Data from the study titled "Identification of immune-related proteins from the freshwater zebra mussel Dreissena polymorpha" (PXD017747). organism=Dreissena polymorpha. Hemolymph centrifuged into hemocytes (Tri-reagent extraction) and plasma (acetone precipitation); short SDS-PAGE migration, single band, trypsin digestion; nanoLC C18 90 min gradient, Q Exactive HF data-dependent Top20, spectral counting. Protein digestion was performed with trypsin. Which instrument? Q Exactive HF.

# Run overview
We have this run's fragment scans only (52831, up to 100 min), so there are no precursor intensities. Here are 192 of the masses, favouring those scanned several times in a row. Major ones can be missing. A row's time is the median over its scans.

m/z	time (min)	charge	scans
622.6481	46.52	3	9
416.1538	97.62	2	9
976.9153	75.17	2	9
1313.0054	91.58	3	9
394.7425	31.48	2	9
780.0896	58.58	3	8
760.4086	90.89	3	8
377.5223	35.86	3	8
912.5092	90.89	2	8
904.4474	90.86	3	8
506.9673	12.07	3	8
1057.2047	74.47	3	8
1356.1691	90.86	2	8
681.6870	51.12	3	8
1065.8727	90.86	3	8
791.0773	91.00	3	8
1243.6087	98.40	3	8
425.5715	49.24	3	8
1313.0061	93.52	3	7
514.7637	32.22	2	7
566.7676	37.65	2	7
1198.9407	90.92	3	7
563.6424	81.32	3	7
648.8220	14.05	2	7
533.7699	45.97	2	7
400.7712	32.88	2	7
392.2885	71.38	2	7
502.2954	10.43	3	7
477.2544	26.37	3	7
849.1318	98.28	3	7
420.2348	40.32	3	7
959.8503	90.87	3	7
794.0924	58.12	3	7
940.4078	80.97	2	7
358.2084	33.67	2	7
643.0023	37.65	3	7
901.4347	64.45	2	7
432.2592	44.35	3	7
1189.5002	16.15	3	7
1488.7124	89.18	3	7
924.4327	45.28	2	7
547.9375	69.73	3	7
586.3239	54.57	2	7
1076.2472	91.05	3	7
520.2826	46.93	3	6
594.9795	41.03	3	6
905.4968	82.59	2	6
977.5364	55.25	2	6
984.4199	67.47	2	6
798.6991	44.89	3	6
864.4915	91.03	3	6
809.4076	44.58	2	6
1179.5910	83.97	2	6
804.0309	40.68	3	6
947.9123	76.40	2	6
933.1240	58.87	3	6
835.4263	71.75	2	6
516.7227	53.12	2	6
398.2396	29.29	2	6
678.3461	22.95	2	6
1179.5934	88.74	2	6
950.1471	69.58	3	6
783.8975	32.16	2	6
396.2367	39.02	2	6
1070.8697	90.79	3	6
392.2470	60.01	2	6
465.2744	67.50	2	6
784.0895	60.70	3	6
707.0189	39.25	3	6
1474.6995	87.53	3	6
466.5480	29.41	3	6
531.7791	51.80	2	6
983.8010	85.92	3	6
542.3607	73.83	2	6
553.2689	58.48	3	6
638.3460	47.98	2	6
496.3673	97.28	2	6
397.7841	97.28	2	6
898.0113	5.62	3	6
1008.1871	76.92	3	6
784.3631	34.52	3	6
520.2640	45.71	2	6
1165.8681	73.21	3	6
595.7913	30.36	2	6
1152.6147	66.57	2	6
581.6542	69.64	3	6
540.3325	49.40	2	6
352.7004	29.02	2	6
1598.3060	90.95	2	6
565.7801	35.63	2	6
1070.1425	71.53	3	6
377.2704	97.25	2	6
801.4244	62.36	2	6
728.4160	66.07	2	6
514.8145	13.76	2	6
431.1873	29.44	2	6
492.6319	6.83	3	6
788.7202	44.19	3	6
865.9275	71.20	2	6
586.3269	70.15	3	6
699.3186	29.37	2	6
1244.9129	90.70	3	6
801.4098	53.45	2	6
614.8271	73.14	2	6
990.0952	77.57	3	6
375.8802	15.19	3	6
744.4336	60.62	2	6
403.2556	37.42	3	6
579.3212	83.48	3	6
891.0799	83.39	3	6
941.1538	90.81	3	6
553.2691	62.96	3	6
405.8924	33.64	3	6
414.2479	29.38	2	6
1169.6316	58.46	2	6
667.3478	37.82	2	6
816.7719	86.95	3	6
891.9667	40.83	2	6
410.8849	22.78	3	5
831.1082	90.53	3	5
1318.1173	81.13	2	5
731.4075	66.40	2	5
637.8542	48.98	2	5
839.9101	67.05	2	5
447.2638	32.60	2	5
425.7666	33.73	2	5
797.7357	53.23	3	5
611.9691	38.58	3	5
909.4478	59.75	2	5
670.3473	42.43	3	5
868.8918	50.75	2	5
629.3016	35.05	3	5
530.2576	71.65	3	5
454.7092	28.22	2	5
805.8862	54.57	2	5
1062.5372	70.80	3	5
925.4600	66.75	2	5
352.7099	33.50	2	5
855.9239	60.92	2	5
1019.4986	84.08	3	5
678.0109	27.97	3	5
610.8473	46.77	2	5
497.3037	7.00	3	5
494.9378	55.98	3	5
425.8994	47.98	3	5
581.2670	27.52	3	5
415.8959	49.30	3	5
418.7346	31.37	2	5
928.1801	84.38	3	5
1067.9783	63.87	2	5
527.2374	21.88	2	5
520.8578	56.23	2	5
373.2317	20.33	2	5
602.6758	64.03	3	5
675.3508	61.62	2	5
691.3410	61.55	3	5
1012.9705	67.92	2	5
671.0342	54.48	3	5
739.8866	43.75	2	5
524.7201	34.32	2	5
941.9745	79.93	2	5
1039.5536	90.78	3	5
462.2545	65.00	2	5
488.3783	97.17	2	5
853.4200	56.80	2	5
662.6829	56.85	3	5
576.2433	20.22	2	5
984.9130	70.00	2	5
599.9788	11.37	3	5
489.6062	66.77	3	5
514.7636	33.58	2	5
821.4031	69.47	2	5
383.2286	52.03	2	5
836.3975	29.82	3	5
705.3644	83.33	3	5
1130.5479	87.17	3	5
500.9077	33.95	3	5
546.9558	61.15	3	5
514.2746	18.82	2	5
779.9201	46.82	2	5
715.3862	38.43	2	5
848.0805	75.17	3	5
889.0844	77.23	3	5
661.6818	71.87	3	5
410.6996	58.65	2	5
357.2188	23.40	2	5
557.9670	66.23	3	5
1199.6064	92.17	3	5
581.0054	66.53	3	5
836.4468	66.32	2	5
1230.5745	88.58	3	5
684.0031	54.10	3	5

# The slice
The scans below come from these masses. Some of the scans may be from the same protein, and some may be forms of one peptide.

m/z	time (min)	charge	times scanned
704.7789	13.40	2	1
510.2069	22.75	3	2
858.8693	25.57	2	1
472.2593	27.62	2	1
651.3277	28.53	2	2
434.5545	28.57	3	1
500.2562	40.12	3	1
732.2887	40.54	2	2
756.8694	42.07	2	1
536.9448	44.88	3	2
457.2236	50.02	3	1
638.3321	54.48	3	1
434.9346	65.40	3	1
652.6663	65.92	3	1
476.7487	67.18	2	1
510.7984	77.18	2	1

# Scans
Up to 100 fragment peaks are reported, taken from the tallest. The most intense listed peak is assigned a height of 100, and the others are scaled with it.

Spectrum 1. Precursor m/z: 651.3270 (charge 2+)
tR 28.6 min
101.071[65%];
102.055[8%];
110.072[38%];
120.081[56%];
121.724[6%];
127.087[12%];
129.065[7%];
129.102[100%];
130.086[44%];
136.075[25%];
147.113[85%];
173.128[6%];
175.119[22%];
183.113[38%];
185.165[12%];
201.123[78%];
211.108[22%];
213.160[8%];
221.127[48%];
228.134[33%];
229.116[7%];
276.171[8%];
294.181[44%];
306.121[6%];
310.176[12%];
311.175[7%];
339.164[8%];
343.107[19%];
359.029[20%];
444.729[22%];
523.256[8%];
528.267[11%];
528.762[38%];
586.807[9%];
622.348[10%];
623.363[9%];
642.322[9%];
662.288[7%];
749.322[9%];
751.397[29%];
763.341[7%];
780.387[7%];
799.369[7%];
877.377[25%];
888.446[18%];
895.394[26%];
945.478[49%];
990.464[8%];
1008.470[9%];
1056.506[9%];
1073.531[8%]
Candidate: EVQGHESQLFK (0.99)
Interpreted peaks: {"immonium Q": 101.071, "a1+": 102.055, "immonium H": 110.072, "immonium F": 120.081, "y1-H2O+": 129.102, "y1-NH3+": 130.086, "y1+": 147.113, "a2+": 201.123, "b2-H2O+": 211.108, "int(VQ)": 228.134, "b2+": 229.116, "y2-H2O+": 276.171, "y2+": 294.181, "b3-H2O+": 339.164, "y7++": 444.729, "y9-H2O++": 528.267, "y9-NH3++": 528.762, "y10++": 586.807, "y5+": 622.348, "parent-H2O++": 642.322, "b6-H2O+": 662.288, "b7-H2O+": 749.322, "y6+": 751.397, "b8-H2O+": 877.377, "y7+": 888.446, "b8+": 895.394, "y8+": 945.478, "b9-H2O+": 990.464, "b9+": 1008.470, "y9-NH3+": 1056.506, "y9+": 1073.531}

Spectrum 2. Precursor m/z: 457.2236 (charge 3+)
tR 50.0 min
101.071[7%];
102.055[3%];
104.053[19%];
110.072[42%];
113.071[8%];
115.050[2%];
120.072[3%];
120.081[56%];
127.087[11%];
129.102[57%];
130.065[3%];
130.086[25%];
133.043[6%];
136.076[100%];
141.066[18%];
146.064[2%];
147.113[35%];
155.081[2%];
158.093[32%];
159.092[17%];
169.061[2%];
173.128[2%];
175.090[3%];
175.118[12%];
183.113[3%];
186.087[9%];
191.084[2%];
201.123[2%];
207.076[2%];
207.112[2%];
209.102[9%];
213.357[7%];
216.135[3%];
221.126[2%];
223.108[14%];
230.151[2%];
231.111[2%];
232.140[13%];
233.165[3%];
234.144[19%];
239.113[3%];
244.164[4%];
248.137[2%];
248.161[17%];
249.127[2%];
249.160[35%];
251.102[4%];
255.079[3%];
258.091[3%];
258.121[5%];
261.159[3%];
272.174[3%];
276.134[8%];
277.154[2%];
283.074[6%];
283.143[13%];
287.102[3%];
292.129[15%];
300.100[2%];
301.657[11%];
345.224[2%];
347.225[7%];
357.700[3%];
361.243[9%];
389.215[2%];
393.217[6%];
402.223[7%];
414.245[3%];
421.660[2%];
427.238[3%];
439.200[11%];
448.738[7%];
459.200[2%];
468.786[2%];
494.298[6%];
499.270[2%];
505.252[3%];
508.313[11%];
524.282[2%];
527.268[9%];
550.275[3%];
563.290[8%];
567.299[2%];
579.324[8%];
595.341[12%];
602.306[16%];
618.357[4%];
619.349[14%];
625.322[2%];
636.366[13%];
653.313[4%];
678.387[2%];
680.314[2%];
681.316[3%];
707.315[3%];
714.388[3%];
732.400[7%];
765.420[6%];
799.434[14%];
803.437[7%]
Candidate: NAMSYAHTFLSK (0.99)
Interpreted peaks: {"immonium M": 104.053, "immonium H": 110.072, "immonium F": 120.081, "y1-H2O+": 129.102, "y1-NH3+": 130.086, "immonium Y": 136.076, "y1+": 147.113, "a2+": 158.093, "b2-NH3+": 169.061, "int(LS-CO)": 173.128, "int(LS-H2O)": 183.113, "b2+": 186.087, "int(LS)": 201.123, "int(AH)": 209.102, "y2-H2O+": 216.135, "int(SY-CO)": 223.108, "int(FL-CO)": 233.165, "y2+": 234.144, "int(HT)": 239.113, "int(SY)": 251.102, "int(FL)": 261.159, "b3-NH3+": 300.100, "y3+": 347.225, "y6-H2O++": 357.700, "y7-H2O++": 393.217, "y7++": 402.223, "int(SYAH)": 459.200, "y4+": 494.298, "y9++": 527.268, "y5+": 595.341, "y6-H2O+": 714.388, "y6+": 732.400, "y7+": 803.437}

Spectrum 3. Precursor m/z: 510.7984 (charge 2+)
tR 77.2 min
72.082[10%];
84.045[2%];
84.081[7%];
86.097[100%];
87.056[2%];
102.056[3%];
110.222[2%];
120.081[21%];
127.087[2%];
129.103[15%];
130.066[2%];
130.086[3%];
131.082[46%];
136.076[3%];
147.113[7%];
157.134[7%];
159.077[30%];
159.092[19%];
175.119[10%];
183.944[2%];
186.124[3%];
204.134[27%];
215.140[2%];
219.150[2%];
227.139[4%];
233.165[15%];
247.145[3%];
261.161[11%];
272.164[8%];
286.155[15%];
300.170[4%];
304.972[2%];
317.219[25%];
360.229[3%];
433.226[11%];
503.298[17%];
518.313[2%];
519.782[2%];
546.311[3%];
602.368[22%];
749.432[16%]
Candidate: SALFVWIGK (0.99)
Interpreted peaks: {"immonium V": 72.082, "immonium K-NH3": 84.081, "immonium L/I": 86.097, "immonium F": 120.081, "y1-H2O+": 129.103, "y1-NH3+": 130.086, "a2+": 131.082, "y1+": 147.113, "b2+": 159.077, "immonium W": 159.092, "y2-H2O+": 186.124, "y2+": 204.134, "int(FV-CO)": 219.150, "int(LF-CO)": 233.165, "int(FV)": 247.145, "int(LF)": 261.161, "b3+": 272.164, "int(VW)": 286.155, "int(WI)": 300.170, "y3+": 317.219, "int(LFV)": 360.229, "int(FVW)": 433.226, "y4+": 503.298, "int(LFVW)": 546.311, "y5+": 602.368, "y6+": 749.432}

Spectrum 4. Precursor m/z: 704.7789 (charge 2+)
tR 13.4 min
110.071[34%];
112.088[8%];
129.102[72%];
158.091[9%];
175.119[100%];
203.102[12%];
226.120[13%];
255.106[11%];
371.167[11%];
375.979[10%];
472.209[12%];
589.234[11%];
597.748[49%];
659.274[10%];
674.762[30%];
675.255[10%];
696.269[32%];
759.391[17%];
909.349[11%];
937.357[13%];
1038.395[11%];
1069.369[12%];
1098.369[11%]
Candidate: [+42.0106]-GDREC[+57.0215]YNC[+57.0215]HR (0.99)
Interpreted peaks: {"immonium H": 110.071, "immonium R-NH3": 112.088, "y1-NH3+": 158.091, "y1+": 175.119, "b3+": 371.167, "y3+": 472.209, "y8-NH3++": 589.234, "y8++": 597.748, "parent-NH3++": 696.269, "y6+": 909.349, "b7+": 937.357, "y7+": 1038.395}

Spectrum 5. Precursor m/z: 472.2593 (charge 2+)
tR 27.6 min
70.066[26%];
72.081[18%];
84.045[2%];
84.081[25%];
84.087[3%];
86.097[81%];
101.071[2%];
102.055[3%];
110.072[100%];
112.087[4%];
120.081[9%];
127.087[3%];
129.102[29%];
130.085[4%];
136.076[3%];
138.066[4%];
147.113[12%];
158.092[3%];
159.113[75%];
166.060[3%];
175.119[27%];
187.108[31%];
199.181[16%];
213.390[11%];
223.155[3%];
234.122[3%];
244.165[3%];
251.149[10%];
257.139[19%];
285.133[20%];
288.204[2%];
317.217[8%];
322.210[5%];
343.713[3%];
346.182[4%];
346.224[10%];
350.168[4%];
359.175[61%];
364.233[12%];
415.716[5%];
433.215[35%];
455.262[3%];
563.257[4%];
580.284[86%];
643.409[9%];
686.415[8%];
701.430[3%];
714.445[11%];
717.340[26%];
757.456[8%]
Candidate: LLHFSGNR (0.99)
Interpreted peaks: {"immonium L/I": 86.097, "immonium H": 110.072, "immonium R-NH3": 112.087, "immonium F": 120.081, "y1-NH3+": 158.092, "y1+": 175.119, "a2+": 199.181, "int(LH-CO)": 223.155, "int(LH)": 251.149, "int(HF-CO)": 257.139, "int(HF)": 285.133, "y3+": 346.182, "b3-H2O+": 346.224, "y6-H2O++": 350.168, "y6++": 359.175, "b3+": 364.233, "y7++": 415.716, "y4+": 433.215, "y5-NH3+": 563.257, "y5+": 580.284, "y6+": 717.340}

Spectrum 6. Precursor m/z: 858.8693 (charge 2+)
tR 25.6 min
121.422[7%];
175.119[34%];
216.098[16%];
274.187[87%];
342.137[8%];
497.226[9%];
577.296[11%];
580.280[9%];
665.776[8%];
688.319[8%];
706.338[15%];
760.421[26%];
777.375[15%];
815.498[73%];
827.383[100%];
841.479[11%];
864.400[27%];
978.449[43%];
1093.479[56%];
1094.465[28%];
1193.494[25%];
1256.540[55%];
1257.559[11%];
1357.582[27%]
Candidate: SGTNTYDNSAETSDVR (0.99)
Interpreted peaks: {"y1+": 175.119, "int(TN)": 216.098, "y2+": 274.187, "b4-H2O+": 342.137, "y5+": 577.296, "y6-H2O+": 688.319, "y6+": 706.338, "y7+": 777.375, "y8+": 864.400, "y9+": 978.449, "y10+": 1093.479, "y11+": 1256.540, "y12+": 1357.582}

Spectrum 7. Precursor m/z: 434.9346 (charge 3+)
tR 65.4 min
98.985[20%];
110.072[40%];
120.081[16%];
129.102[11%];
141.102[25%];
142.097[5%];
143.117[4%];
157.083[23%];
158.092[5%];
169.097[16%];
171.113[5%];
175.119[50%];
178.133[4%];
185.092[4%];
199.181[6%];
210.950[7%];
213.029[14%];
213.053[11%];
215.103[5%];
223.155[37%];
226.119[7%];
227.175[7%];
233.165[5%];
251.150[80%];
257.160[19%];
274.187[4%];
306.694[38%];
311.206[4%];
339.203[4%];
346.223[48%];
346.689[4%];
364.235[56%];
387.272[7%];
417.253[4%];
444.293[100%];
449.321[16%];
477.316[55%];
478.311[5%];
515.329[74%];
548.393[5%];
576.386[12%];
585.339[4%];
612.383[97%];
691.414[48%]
Candidate: HLLLVDPAGIVR (0.99)
Interpreted peaks: {"immonium H": 110.072, "int(PA-CO)": 141.102, "int(GI-CO)": 143.117, "y1-NH3+": 158.092, "int(PA)": 169.097, "int(GI)": 171.113, "y1+": 175.119, "int(LL-CO)": 199.181, "int(VD)": 215.103, "a2+": 223.155, "int(PAG)": 226.119, "int(LL)": 227.175, "b2+": 251.150, "y2-NH3+": 257.160, "y2+": 274.187, "y6++": 306.694, "int(PAGI)": 339.203, "b3-H2O+": 346.223, "b3+": 364.235, "y3+": 387.272, "y4+": 444.293, "a4+": 449.321, "b4+": 477.316, "y5+": 515.329, "a5+": 548.393, "b5+": 576.386, "y6+": 612.383, "b6+": 691.414}

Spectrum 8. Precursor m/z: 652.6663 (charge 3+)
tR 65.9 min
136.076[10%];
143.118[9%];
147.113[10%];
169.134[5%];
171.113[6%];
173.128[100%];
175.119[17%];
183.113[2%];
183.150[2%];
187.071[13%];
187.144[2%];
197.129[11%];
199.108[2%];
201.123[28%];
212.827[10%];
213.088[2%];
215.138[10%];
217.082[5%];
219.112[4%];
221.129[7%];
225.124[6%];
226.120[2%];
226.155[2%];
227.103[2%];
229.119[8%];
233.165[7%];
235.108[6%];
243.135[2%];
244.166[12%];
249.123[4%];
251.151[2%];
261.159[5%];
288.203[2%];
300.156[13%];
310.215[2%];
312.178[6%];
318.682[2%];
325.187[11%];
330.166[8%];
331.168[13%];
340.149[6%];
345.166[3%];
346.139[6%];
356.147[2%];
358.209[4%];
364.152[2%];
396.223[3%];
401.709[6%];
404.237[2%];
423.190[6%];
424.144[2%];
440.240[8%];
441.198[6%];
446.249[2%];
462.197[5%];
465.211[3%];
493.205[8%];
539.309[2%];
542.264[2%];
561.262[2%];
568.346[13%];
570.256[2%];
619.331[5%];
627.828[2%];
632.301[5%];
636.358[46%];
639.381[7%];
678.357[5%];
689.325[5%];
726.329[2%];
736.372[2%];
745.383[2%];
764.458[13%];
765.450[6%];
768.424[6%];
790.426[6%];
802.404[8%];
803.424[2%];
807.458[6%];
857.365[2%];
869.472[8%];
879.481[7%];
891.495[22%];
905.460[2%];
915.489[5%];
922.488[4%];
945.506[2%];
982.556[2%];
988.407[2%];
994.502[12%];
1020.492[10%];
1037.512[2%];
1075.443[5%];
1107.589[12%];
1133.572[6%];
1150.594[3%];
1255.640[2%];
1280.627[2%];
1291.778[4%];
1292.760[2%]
Candidate: TVELDTFLDDK[+43.0058]PVQHR (0.80); anything else (0.20)
Interpreted peaks: {"a2+": 173.128, "y1+": 175.119, "b2-H2O+": 183.113, "b2+": 201.123, "y2+": 312.178, "y5++": 318.682, "int(PVQ)": 325.187, "b3+": 330.166, "int(DTF-H2O)": 346.139, "int(DTF)": 364.152, "y6++": 404.237, "y3+": 440.240, "y4+": 539.309, "y5-NH3+": 619.331, "y5+": 636.358, "y6-NH3+": 790.426, "y6+": 807.458, "y7-NH3+": 905.460, "y7+": 922.488, "y8-NH3+": 1020.492, "y8+": 1037.512, "y9-NH3+": 1133.572, "y9+": 1150.594}

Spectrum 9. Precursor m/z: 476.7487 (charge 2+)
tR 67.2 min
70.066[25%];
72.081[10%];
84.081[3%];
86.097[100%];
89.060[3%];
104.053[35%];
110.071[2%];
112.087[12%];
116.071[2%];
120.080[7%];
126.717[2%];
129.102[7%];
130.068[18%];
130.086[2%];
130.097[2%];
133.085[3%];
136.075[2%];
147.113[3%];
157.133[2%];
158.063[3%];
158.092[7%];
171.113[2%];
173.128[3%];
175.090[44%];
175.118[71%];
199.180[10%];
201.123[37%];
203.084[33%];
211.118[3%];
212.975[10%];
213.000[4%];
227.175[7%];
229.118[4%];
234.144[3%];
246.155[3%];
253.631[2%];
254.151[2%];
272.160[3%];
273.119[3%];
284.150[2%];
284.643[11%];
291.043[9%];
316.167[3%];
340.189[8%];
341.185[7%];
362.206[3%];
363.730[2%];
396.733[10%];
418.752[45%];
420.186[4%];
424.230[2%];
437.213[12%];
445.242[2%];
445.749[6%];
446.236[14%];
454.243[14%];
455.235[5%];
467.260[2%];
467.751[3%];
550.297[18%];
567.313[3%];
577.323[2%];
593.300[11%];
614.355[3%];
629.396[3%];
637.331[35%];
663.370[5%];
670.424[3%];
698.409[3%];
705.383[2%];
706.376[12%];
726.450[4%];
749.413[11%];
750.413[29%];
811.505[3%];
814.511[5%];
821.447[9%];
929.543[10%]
Candidate: MALSIFDR (0.99)
Interpreted peaks: {"immonium L/I": 86.097, "immonium M": 104.053, "immonium R-NH3": 112.087, "immonium F": 120.080, "y1-NH3+": 158.092, "int(LS-CO)": 173.128, "a2+": 175.090, "y1+": 175.118, "int(LS)": 201.123, "b2+": 203.084, "int(ALS-H2O)": 254.151, "int(ALS)": 272.160, "y2-NH3+": 273.119, "b3+": 316.167, "y3-NH3+": 420.186, "y3+": 437.213, "y4+": 550.297, "y5+": 637.331, "y6+": 750.413, "y7+": 821.447}

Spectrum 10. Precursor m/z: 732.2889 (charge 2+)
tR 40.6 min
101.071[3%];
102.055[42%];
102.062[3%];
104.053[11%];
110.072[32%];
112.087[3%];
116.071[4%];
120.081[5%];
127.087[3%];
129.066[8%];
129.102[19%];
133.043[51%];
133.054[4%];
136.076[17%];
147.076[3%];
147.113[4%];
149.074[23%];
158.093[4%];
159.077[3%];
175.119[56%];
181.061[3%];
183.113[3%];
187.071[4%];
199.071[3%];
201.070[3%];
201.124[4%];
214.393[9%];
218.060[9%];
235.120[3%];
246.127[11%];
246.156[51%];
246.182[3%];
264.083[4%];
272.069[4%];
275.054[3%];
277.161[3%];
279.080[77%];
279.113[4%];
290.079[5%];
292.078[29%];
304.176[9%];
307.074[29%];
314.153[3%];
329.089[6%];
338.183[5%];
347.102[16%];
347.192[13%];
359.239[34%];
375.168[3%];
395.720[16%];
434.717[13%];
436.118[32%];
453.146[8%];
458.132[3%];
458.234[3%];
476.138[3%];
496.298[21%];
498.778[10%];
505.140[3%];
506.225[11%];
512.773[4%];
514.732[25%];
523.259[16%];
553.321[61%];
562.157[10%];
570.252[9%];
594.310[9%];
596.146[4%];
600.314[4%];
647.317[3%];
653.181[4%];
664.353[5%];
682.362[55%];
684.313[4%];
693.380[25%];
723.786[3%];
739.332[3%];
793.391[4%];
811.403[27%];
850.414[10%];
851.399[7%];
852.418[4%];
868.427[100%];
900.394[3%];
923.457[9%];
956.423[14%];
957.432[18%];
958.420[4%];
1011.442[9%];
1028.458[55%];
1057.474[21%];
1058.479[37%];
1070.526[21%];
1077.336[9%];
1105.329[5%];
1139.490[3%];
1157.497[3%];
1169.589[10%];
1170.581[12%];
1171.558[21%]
Candidate: C[+39.9949]YEC[+57.0215]GEEGHLAR (0.75); anything else (0.25)
Interpreted peaks: {"immonium E": 102.055, "immonium H": 110.072, "immonium R-NH3": 112.087, "immonium C(cam)": 133.043, "immonium Y": 136.076, "y1-NH3+": 158.093, "int(GE-CO)": 159.077, "y1+": 175.119, "int(GE)": 187.071, "int(C[+57.0215]G)": 218.060, "y2+": 246.156, "int(EC[+57.0215]-H2O)": 272.069, "a2+": 279.080, "int(EC[+57.0215])": 290.079, "b2+": 307.074, "int(EC[+57.0215]G-H2O)": 329.089, "int(EC[+57.0215]G)": 347.102, "y3+": 359.239, "y8++": 434.717, "b3+": 436.118, "int(YEC[+57.0215])": 453.146, "y4+": 496.298, "y9++": 514.732, "y5+": 553.321, "y10-H2O++": 570.252, "b4+": 596.146, "y6-H2O+": 664.353, "y6+": 682.362, "y7-H2O+": 793.391, "y7+": 811.403, "y8-H2O+": 850.414, "y8-NH3+": 851.399, "y8+": 868.427, "y9+": 1028.458, "a9+": 1077.336, "b9+": 1105.329, "y10-H2O+": 1139.490, "y10+": 1157.497}

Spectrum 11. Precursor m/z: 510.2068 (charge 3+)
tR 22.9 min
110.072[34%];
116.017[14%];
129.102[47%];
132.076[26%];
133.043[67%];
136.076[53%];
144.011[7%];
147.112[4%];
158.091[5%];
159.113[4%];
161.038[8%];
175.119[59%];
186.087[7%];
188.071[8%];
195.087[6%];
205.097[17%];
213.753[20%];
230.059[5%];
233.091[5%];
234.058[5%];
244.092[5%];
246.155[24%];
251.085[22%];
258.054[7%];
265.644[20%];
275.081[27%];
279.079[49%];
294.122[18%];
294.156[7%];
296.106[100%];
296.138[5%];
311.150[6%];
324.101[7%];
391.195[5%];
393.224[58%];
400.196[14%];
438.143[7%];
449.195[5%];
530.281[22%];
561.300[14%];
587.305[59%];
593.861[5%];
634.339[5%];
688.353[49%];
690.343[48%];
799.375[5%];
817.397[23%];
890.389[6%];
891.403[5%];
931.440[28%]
Candidate: C[+57.0215]YNC[+57.0215]NETGHFAR (0.99)
Interpreted peaks: {"immonium H": 110.072, "a1+": 133.043, "immonium Y": 136.076, "y1-NH3+": 158.091, "y1+": 175.119, "int(GH)": 195.087, "int(NE)": 244.092, "y2+": 246.155, "y4++": 265.644, "int(NC[+57.0215])": 275.081, "y5++": 294.156, "a2+": 296.106, "b2+": 324.101, "y3+": 393.224, "y7-H2O++": 400.196, "b3+": 438.143, "y4+": 530.281, "y5+": 587.305, "y6+": 688.353, "y7-H2O+": 799.375, "y7+": 817.397, "y8+": 931.440}

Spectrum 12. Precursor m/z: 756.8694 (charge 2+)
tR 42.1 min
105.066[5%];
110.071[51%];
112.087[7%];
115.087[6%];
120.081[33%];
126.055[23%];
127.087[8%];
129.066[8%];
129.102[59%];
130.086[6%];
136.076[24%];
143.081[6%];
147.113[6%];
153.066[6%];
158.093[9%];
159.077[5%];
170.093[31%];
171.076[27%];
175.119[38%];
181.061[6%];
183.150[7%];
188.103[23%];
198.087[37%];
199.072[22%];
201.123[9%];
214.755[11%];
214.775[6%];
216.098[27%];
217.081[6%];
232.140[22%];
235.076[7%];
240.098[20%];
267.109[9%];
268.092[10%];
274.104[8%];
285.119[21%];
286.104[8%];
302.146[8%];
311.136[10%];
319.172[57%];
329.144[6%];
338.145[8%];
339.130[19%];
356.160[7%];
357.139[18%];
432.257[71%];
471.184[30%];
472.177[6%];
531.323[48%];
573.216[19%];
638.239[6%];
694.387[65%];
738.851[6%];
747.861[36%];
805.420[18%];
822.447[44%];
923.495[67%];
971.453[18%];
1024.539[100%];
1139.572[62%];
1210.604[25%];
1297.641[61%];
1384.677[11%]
Candidate: QSSADTTQYVLSGR (0.99)
Interpreted peaks: {"immonium R-NH3": 112.087, "immonium Y": 136.076, "y1-NH3+": 158.093, "int(SA)": 159.077, "y1+": 175.119, "a2+": 188.103, "b2-H2O+": 198.087, "b2-NH3+": 199.072, "int(LS)": 201.123, "b2+": 216.098, "int(DT)": 217.081, "y2+": 232.140, "int(SAD)": 274.104, "b3-H2O+": 285.119, "b3-NH3+": 286.104, "y3-NH3+": 302.146, "y3+": 319.172, "b4-H2O+": 356.160, "b4-NH3+": 357.139, "y4+": 432.257, "b5-H2O+": 471.184, "y5+": 531.323, "b6-NH3+": 573.216, "y6+": 694.387, "parent-H2O++": 747.861, "y7-NH3+": 805.420, "y7+": 822.447, "y8+": 923.495, "y9+": 1024.539, "y10+": 1139.572, "y11+": 1210.604, "y12+": 1297.641, "y13+": 1384.677}

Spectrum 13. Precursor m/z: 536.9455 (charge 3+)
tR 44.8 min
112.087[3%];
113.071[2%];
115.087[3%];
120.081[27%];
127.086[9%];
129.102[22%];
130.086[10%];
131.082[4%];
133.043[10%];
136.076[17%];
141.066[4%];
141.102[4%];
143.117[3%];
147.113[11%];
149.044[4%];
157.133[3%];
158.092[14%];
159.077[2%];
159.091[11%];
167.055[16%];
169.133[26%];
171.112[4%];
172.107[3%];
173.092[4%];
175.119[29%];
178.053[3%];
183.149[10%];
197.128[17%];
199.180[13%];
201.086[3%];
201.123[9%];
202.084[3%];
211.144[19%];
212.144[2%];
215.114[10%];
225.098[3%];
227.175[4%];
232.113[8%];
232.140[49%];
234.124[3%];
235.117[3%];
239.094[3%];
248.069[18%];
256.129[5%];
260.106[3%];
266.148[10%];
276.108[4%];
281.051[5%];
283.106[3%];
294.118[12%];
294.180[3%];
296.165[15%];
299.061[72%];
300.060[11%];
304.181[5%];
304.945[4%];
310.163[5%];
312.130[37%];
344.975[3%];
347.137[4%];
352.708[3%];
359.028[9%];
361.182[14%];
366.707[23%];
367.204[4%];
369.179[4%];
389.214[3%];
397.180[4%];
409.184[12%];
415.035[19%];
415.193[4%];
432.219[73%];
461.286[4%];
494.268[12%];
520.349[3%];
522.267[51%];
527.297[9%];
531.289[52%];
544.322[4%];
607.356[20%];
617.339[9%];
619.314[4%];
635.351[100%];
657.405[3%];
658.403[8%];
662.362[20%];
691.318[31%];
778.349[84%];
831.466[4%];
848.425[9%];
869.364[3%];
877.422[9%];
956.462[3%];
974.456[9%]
Candidate: SSHPLIPVSC[+57.0215]VAEGR (0.99)
Interpreted peaks: {"immonium R-NH3": 112.087, "immonium C(cam)": 133.043, "int(VA-CO)": 143.117, "y1-NH3+": 158.092, "int(PV-CO)": 169.133, "int(VA)": 171.112, "int(AE-CO)": 173.092, "y1+": 175.119, "int(PL-CO)": 183.149, "int(PV)": 197.128, "int(LI-CO)": 199.180, "int(AE)": 201.086, "int(PL)": 211.144, "y2-NH3+": 215.114, "int(SH)": 225.098, "int(LI)": 227.175, "int(C[+57.0215]V-CO)": 232.113, "y2+": 232.140, "int(HP)": 235.117, "int(SC[+57.0215])": 248.069, "int(C[+57.0215]V)": 260.106, "y5++": 266.148, "b3-H2O+": 294.118, "b3+": 312.130, "int(VSC[+57.0215])": 347.137, "y3+": 361.182, "b7++": 366.707, "b4+": 409.184, "y4-NH3+": 415.193, "y4+": 432.219, "int(HPLI)": 461.286, "a5+": 494.268, "int(PLIPV)": 520.349, "b5+": 522.267, "y5+": 531.289, "a6+": 607.356, "b6-H2O+": 617.339, "b6+": 635.351, "y6+": 691.318, "y7+": 778.349, "b8+": 831.466, "y8+": 877.422, "y9-H2O+": 956.462}

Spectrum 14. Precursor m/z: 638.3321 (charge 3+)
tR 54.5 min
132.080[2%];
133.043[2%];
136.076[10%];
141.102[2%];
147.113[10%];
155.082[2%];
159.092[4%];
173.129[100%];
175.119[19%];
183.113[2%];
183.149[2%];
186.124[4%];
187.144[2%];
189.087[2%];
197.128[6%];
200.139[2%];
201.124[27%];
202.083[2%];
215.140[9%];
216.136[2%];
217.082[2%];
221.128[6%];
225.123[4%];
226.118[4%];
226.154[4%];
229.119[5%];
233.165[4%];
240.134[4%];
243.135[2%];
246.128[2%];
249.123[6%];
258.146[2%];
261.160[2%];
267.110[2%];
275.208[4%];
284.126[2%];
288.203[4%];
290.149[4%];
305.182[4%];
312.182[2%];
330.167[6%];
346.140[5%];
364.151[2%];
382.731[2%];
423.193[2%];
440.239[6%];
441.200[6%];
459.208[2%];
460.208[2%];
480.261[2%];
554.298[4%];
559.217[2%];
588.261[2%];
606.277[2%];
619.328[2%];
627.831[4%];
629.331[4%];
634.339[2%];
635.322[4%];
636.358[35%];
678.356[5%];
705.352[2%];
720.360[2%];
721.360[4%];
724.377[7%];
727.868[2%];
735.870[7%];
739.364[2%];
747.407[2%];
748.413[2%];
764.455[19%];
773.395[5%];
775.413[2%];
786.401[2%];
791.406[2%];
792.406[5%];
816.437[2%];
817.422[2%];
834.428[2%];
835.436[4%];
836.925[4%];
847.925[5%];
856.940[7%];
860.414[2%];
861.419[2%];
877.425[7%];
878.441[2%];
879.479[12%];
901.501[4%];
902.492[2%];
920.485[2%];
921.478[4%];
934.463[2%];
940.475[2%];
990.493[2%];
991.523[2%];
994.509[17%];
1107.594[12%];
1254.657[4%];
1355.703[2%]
Candidate: TVELDTFLDDKPVQHR (0.99)
Interpreted peaks: {"a2+": 173.129, "y1+": 175.119, "b2-H2O+": 183.113, "int(DT-CO)": 189.087, "int(PV)": 197.128, "b2+": 201.124, "int(EL-CO)": 215.140, "int(DT)": 217.082, "int(TF-CO)": 221.128, "int(EL-H2O)": 225.123, "int(KP)": 226.154, "int(VE)": 229.119, "int(FL-CO)": 233.165, "int(EL)": 243.135, "int(TF)": 249.123, "int(FL)": 261.160, "y2+": 312.182, "b3+": 330.167, "int(DTF-H2O)": 346.140, "int(DTF)": 364.151, "y6++": 382.731, "y3+": 440.239, "int(ELDT)": 459.208, "y9++": 554.298, "y5-NH3+": 619.328, "y10++": 627.831, "y5+": 636.358, "y11++": 678.356, "y12++": 735.870, "y6+": 764.455, "y13++": 792.406, "y14-H2O++": 847.925, "y14++": 856.940, "b15-NH3++": 861.419, "y7+": 879.479, "y8+": 994.509, "y9+": 1107.594, "y10+": 1254.657, "y11+": 1355.703}

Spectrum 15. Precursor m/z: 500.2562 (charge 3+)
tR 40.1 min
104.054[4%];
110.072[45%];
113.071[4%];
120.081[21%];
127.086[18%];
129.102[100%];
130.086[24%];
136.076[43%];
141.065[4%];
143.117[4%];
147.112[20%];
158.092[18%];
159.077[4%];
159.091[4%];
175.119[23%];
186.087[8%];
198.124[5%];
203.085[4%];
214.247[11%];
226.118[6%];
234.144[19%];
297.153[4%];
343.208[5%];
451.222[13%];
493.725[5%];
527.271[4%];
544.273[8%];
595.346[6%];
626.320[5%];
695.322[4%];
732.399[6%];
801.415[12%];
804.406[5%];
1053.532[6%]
Candidate: KNAMSYAHTFLSK at M+1 (0.99)
Interpreted peaks: {"immonium M": 104.054, "immonium H": 110.072, "b2-H2O++": 113.071, "immonium F": 120.081, "y1-H2O+": 129.102, "y1-NH3+": 130.086, "immonium Y": 136.076, "y1+": 147.112, "int(NA-CO)": 158.092, "int(NA)": 186.087, "int(AM)": 203.085, "b2-NH3+": 226.118, "y2+": 234.144, "b3-NH3+": 297.153, "b9-H2O++": 493.725, "y9++": 527.271, "y5+": 595.346, "b6+": 695.322, "y6+": 732.399, "y9+": 1053.532}

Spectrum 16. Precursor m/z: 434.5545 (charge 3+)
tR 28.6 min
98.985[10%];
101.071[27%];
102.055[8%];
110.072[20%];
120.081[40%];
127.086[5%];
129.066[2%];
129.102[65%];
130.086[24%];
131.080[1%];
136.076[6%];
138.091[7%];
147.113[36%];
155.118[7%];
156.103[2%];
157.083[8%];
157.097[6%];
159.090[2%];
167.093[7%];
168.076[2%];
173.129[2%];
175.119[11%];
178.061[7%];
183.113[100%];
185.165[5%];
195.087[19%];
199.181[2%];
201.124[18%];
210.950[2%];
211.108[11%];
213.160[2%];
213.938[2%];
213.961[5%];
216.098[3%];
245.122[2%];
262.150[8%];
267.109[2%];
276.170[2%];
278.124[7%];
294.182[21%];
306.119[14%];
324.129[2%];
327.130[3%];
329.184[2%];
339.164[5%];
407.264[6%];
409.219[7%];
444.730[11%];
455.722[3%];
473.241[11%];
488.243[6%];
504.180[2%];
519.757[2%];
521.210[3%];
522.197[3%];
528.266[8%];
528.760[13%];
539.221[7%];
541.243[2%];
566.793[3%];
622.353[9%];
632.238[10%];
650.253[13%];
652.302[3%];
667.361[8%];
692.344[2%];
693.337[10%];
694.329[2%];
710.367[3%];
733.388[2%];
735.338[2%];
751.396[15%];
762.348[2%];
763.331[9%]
Same neutral mass as scan 1, in a different charge state and at about the same time. Shared peaks include that scan's y1+, y2+, y5+, y6+ and y7++.
Candidate: EVQGHESQLFK (0.99)
Interpreted peaks: {"immonium Q": 101.071, "a1+": 102.055, "immonium H": 110.072, "immonium F": 120.081, "y1-H2O+": 129.102, "y1-NH3+": 130.086, "y1+": 147.113, "a2+": 201.124, "b2-H2O+": 211.108, "y2-H2O+": 276.170, "y2+": 294.182, "int(GHE-H2O)": 306.119, "int(GHE)": 324.129, "a3+": 329.184, "b3-H2O+": 339.164, "y3+": 407.264, "y7++": 444.730, "y8++": 473.241, "y9-H2O++": 528.266, "y9-NH3++": 528.760, "y5+": 622.353, "y6-H2O+": 733.388, "y6+": 751.396}

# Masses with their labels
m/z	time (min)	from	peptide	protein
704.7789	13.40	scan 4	[+42.0106]-GDREC[+57.0215]YNC[+57.0215]HR	CCHC-type domain-containing protein (A0A9D4RP81)
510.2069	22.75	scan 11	C[+57.0215]YNC[+57.0215]NETGHFAR	a variant or close relative of CCHC-type domain-containing protein (A0A9D4RP81)
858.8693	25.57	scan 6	SGTNTYDNSAETSDVR	SHC-transforming protein 1 (A0A9D4QTI0)
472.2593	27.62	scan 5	LLHFSGNR	Actin-modulator (A0A9D4JQT0)
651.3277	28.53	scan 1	EVQGHESQLFK	Actin-modulator (A0A9D4JQT0)
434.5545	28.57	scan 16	EVQGHESQLFK	Actin-modulator (A0A9D4JQT0)
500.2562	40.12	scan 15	KNAMSYAHTFLSK at M+1	Actin-modulator (A0A9D4JQT0)
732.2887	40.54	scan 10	C[+39.9949]YEC[+57.0215]GEEGHLAR (uncertain)	CCHC-type domain-containing protein (A0A9D4RP81), if the peptide is right
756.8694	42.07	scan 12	QSSADTTQYVLSGR	SHC-transforming protein 1 (A0A9D4QTI0)
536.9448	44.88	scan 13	SSHPLIPVSC[+57.0215]VAEGR	Actin-modulator (A0A9D4JQT0)
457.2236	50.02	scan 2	NAMSYAHTFLSK	Actin-modulator (A0A9D4JQT0)
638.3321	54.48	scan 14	TVELDTFLDDKPVQHR	Actin-modulator (A0A9D4JQT0)
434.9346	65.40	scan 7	HLLLVDPAGIVR	SHC-transforming protein 1 (A0A9D4QTI0)
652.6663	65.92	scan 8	TVELDTFLDDK[+43.0058]PVQHR (uncertain)	Actin-modulator (A0A9D4JQT0), if the peptide is right
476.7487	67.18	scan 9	MALSIFDR	lysoplasmalogenase (A0A9D4R226)
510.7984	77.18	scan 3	SALFVWIGK	Actin-modulator (A0A9D4JQT0)

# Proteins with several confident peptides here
- Scans 1, 2, 3, 5, 13, 14, 15 and 16: 7 peptides of Actin-modulator (DPMN_118095, A0A9D4JQT0). These scans cover residues 113-139, 168-175, 312-320 and 328-355 of its 367 residues. Scan 8 may belong here too.
- Scans 4 and 11: 2 peptides of CCHC-type domain-containing protein (DPMN_000110, A0A9D4RP81) or of its close relatives. Scan 10 may belong here too.
- Scans 6, 7 and 12: 3 peptides of SHC-transforming protein 1 (DPMN_115168, A0A9D4QTI0). These scans cover residues 309-324, 408-421 and 428-439 of its 482 residues.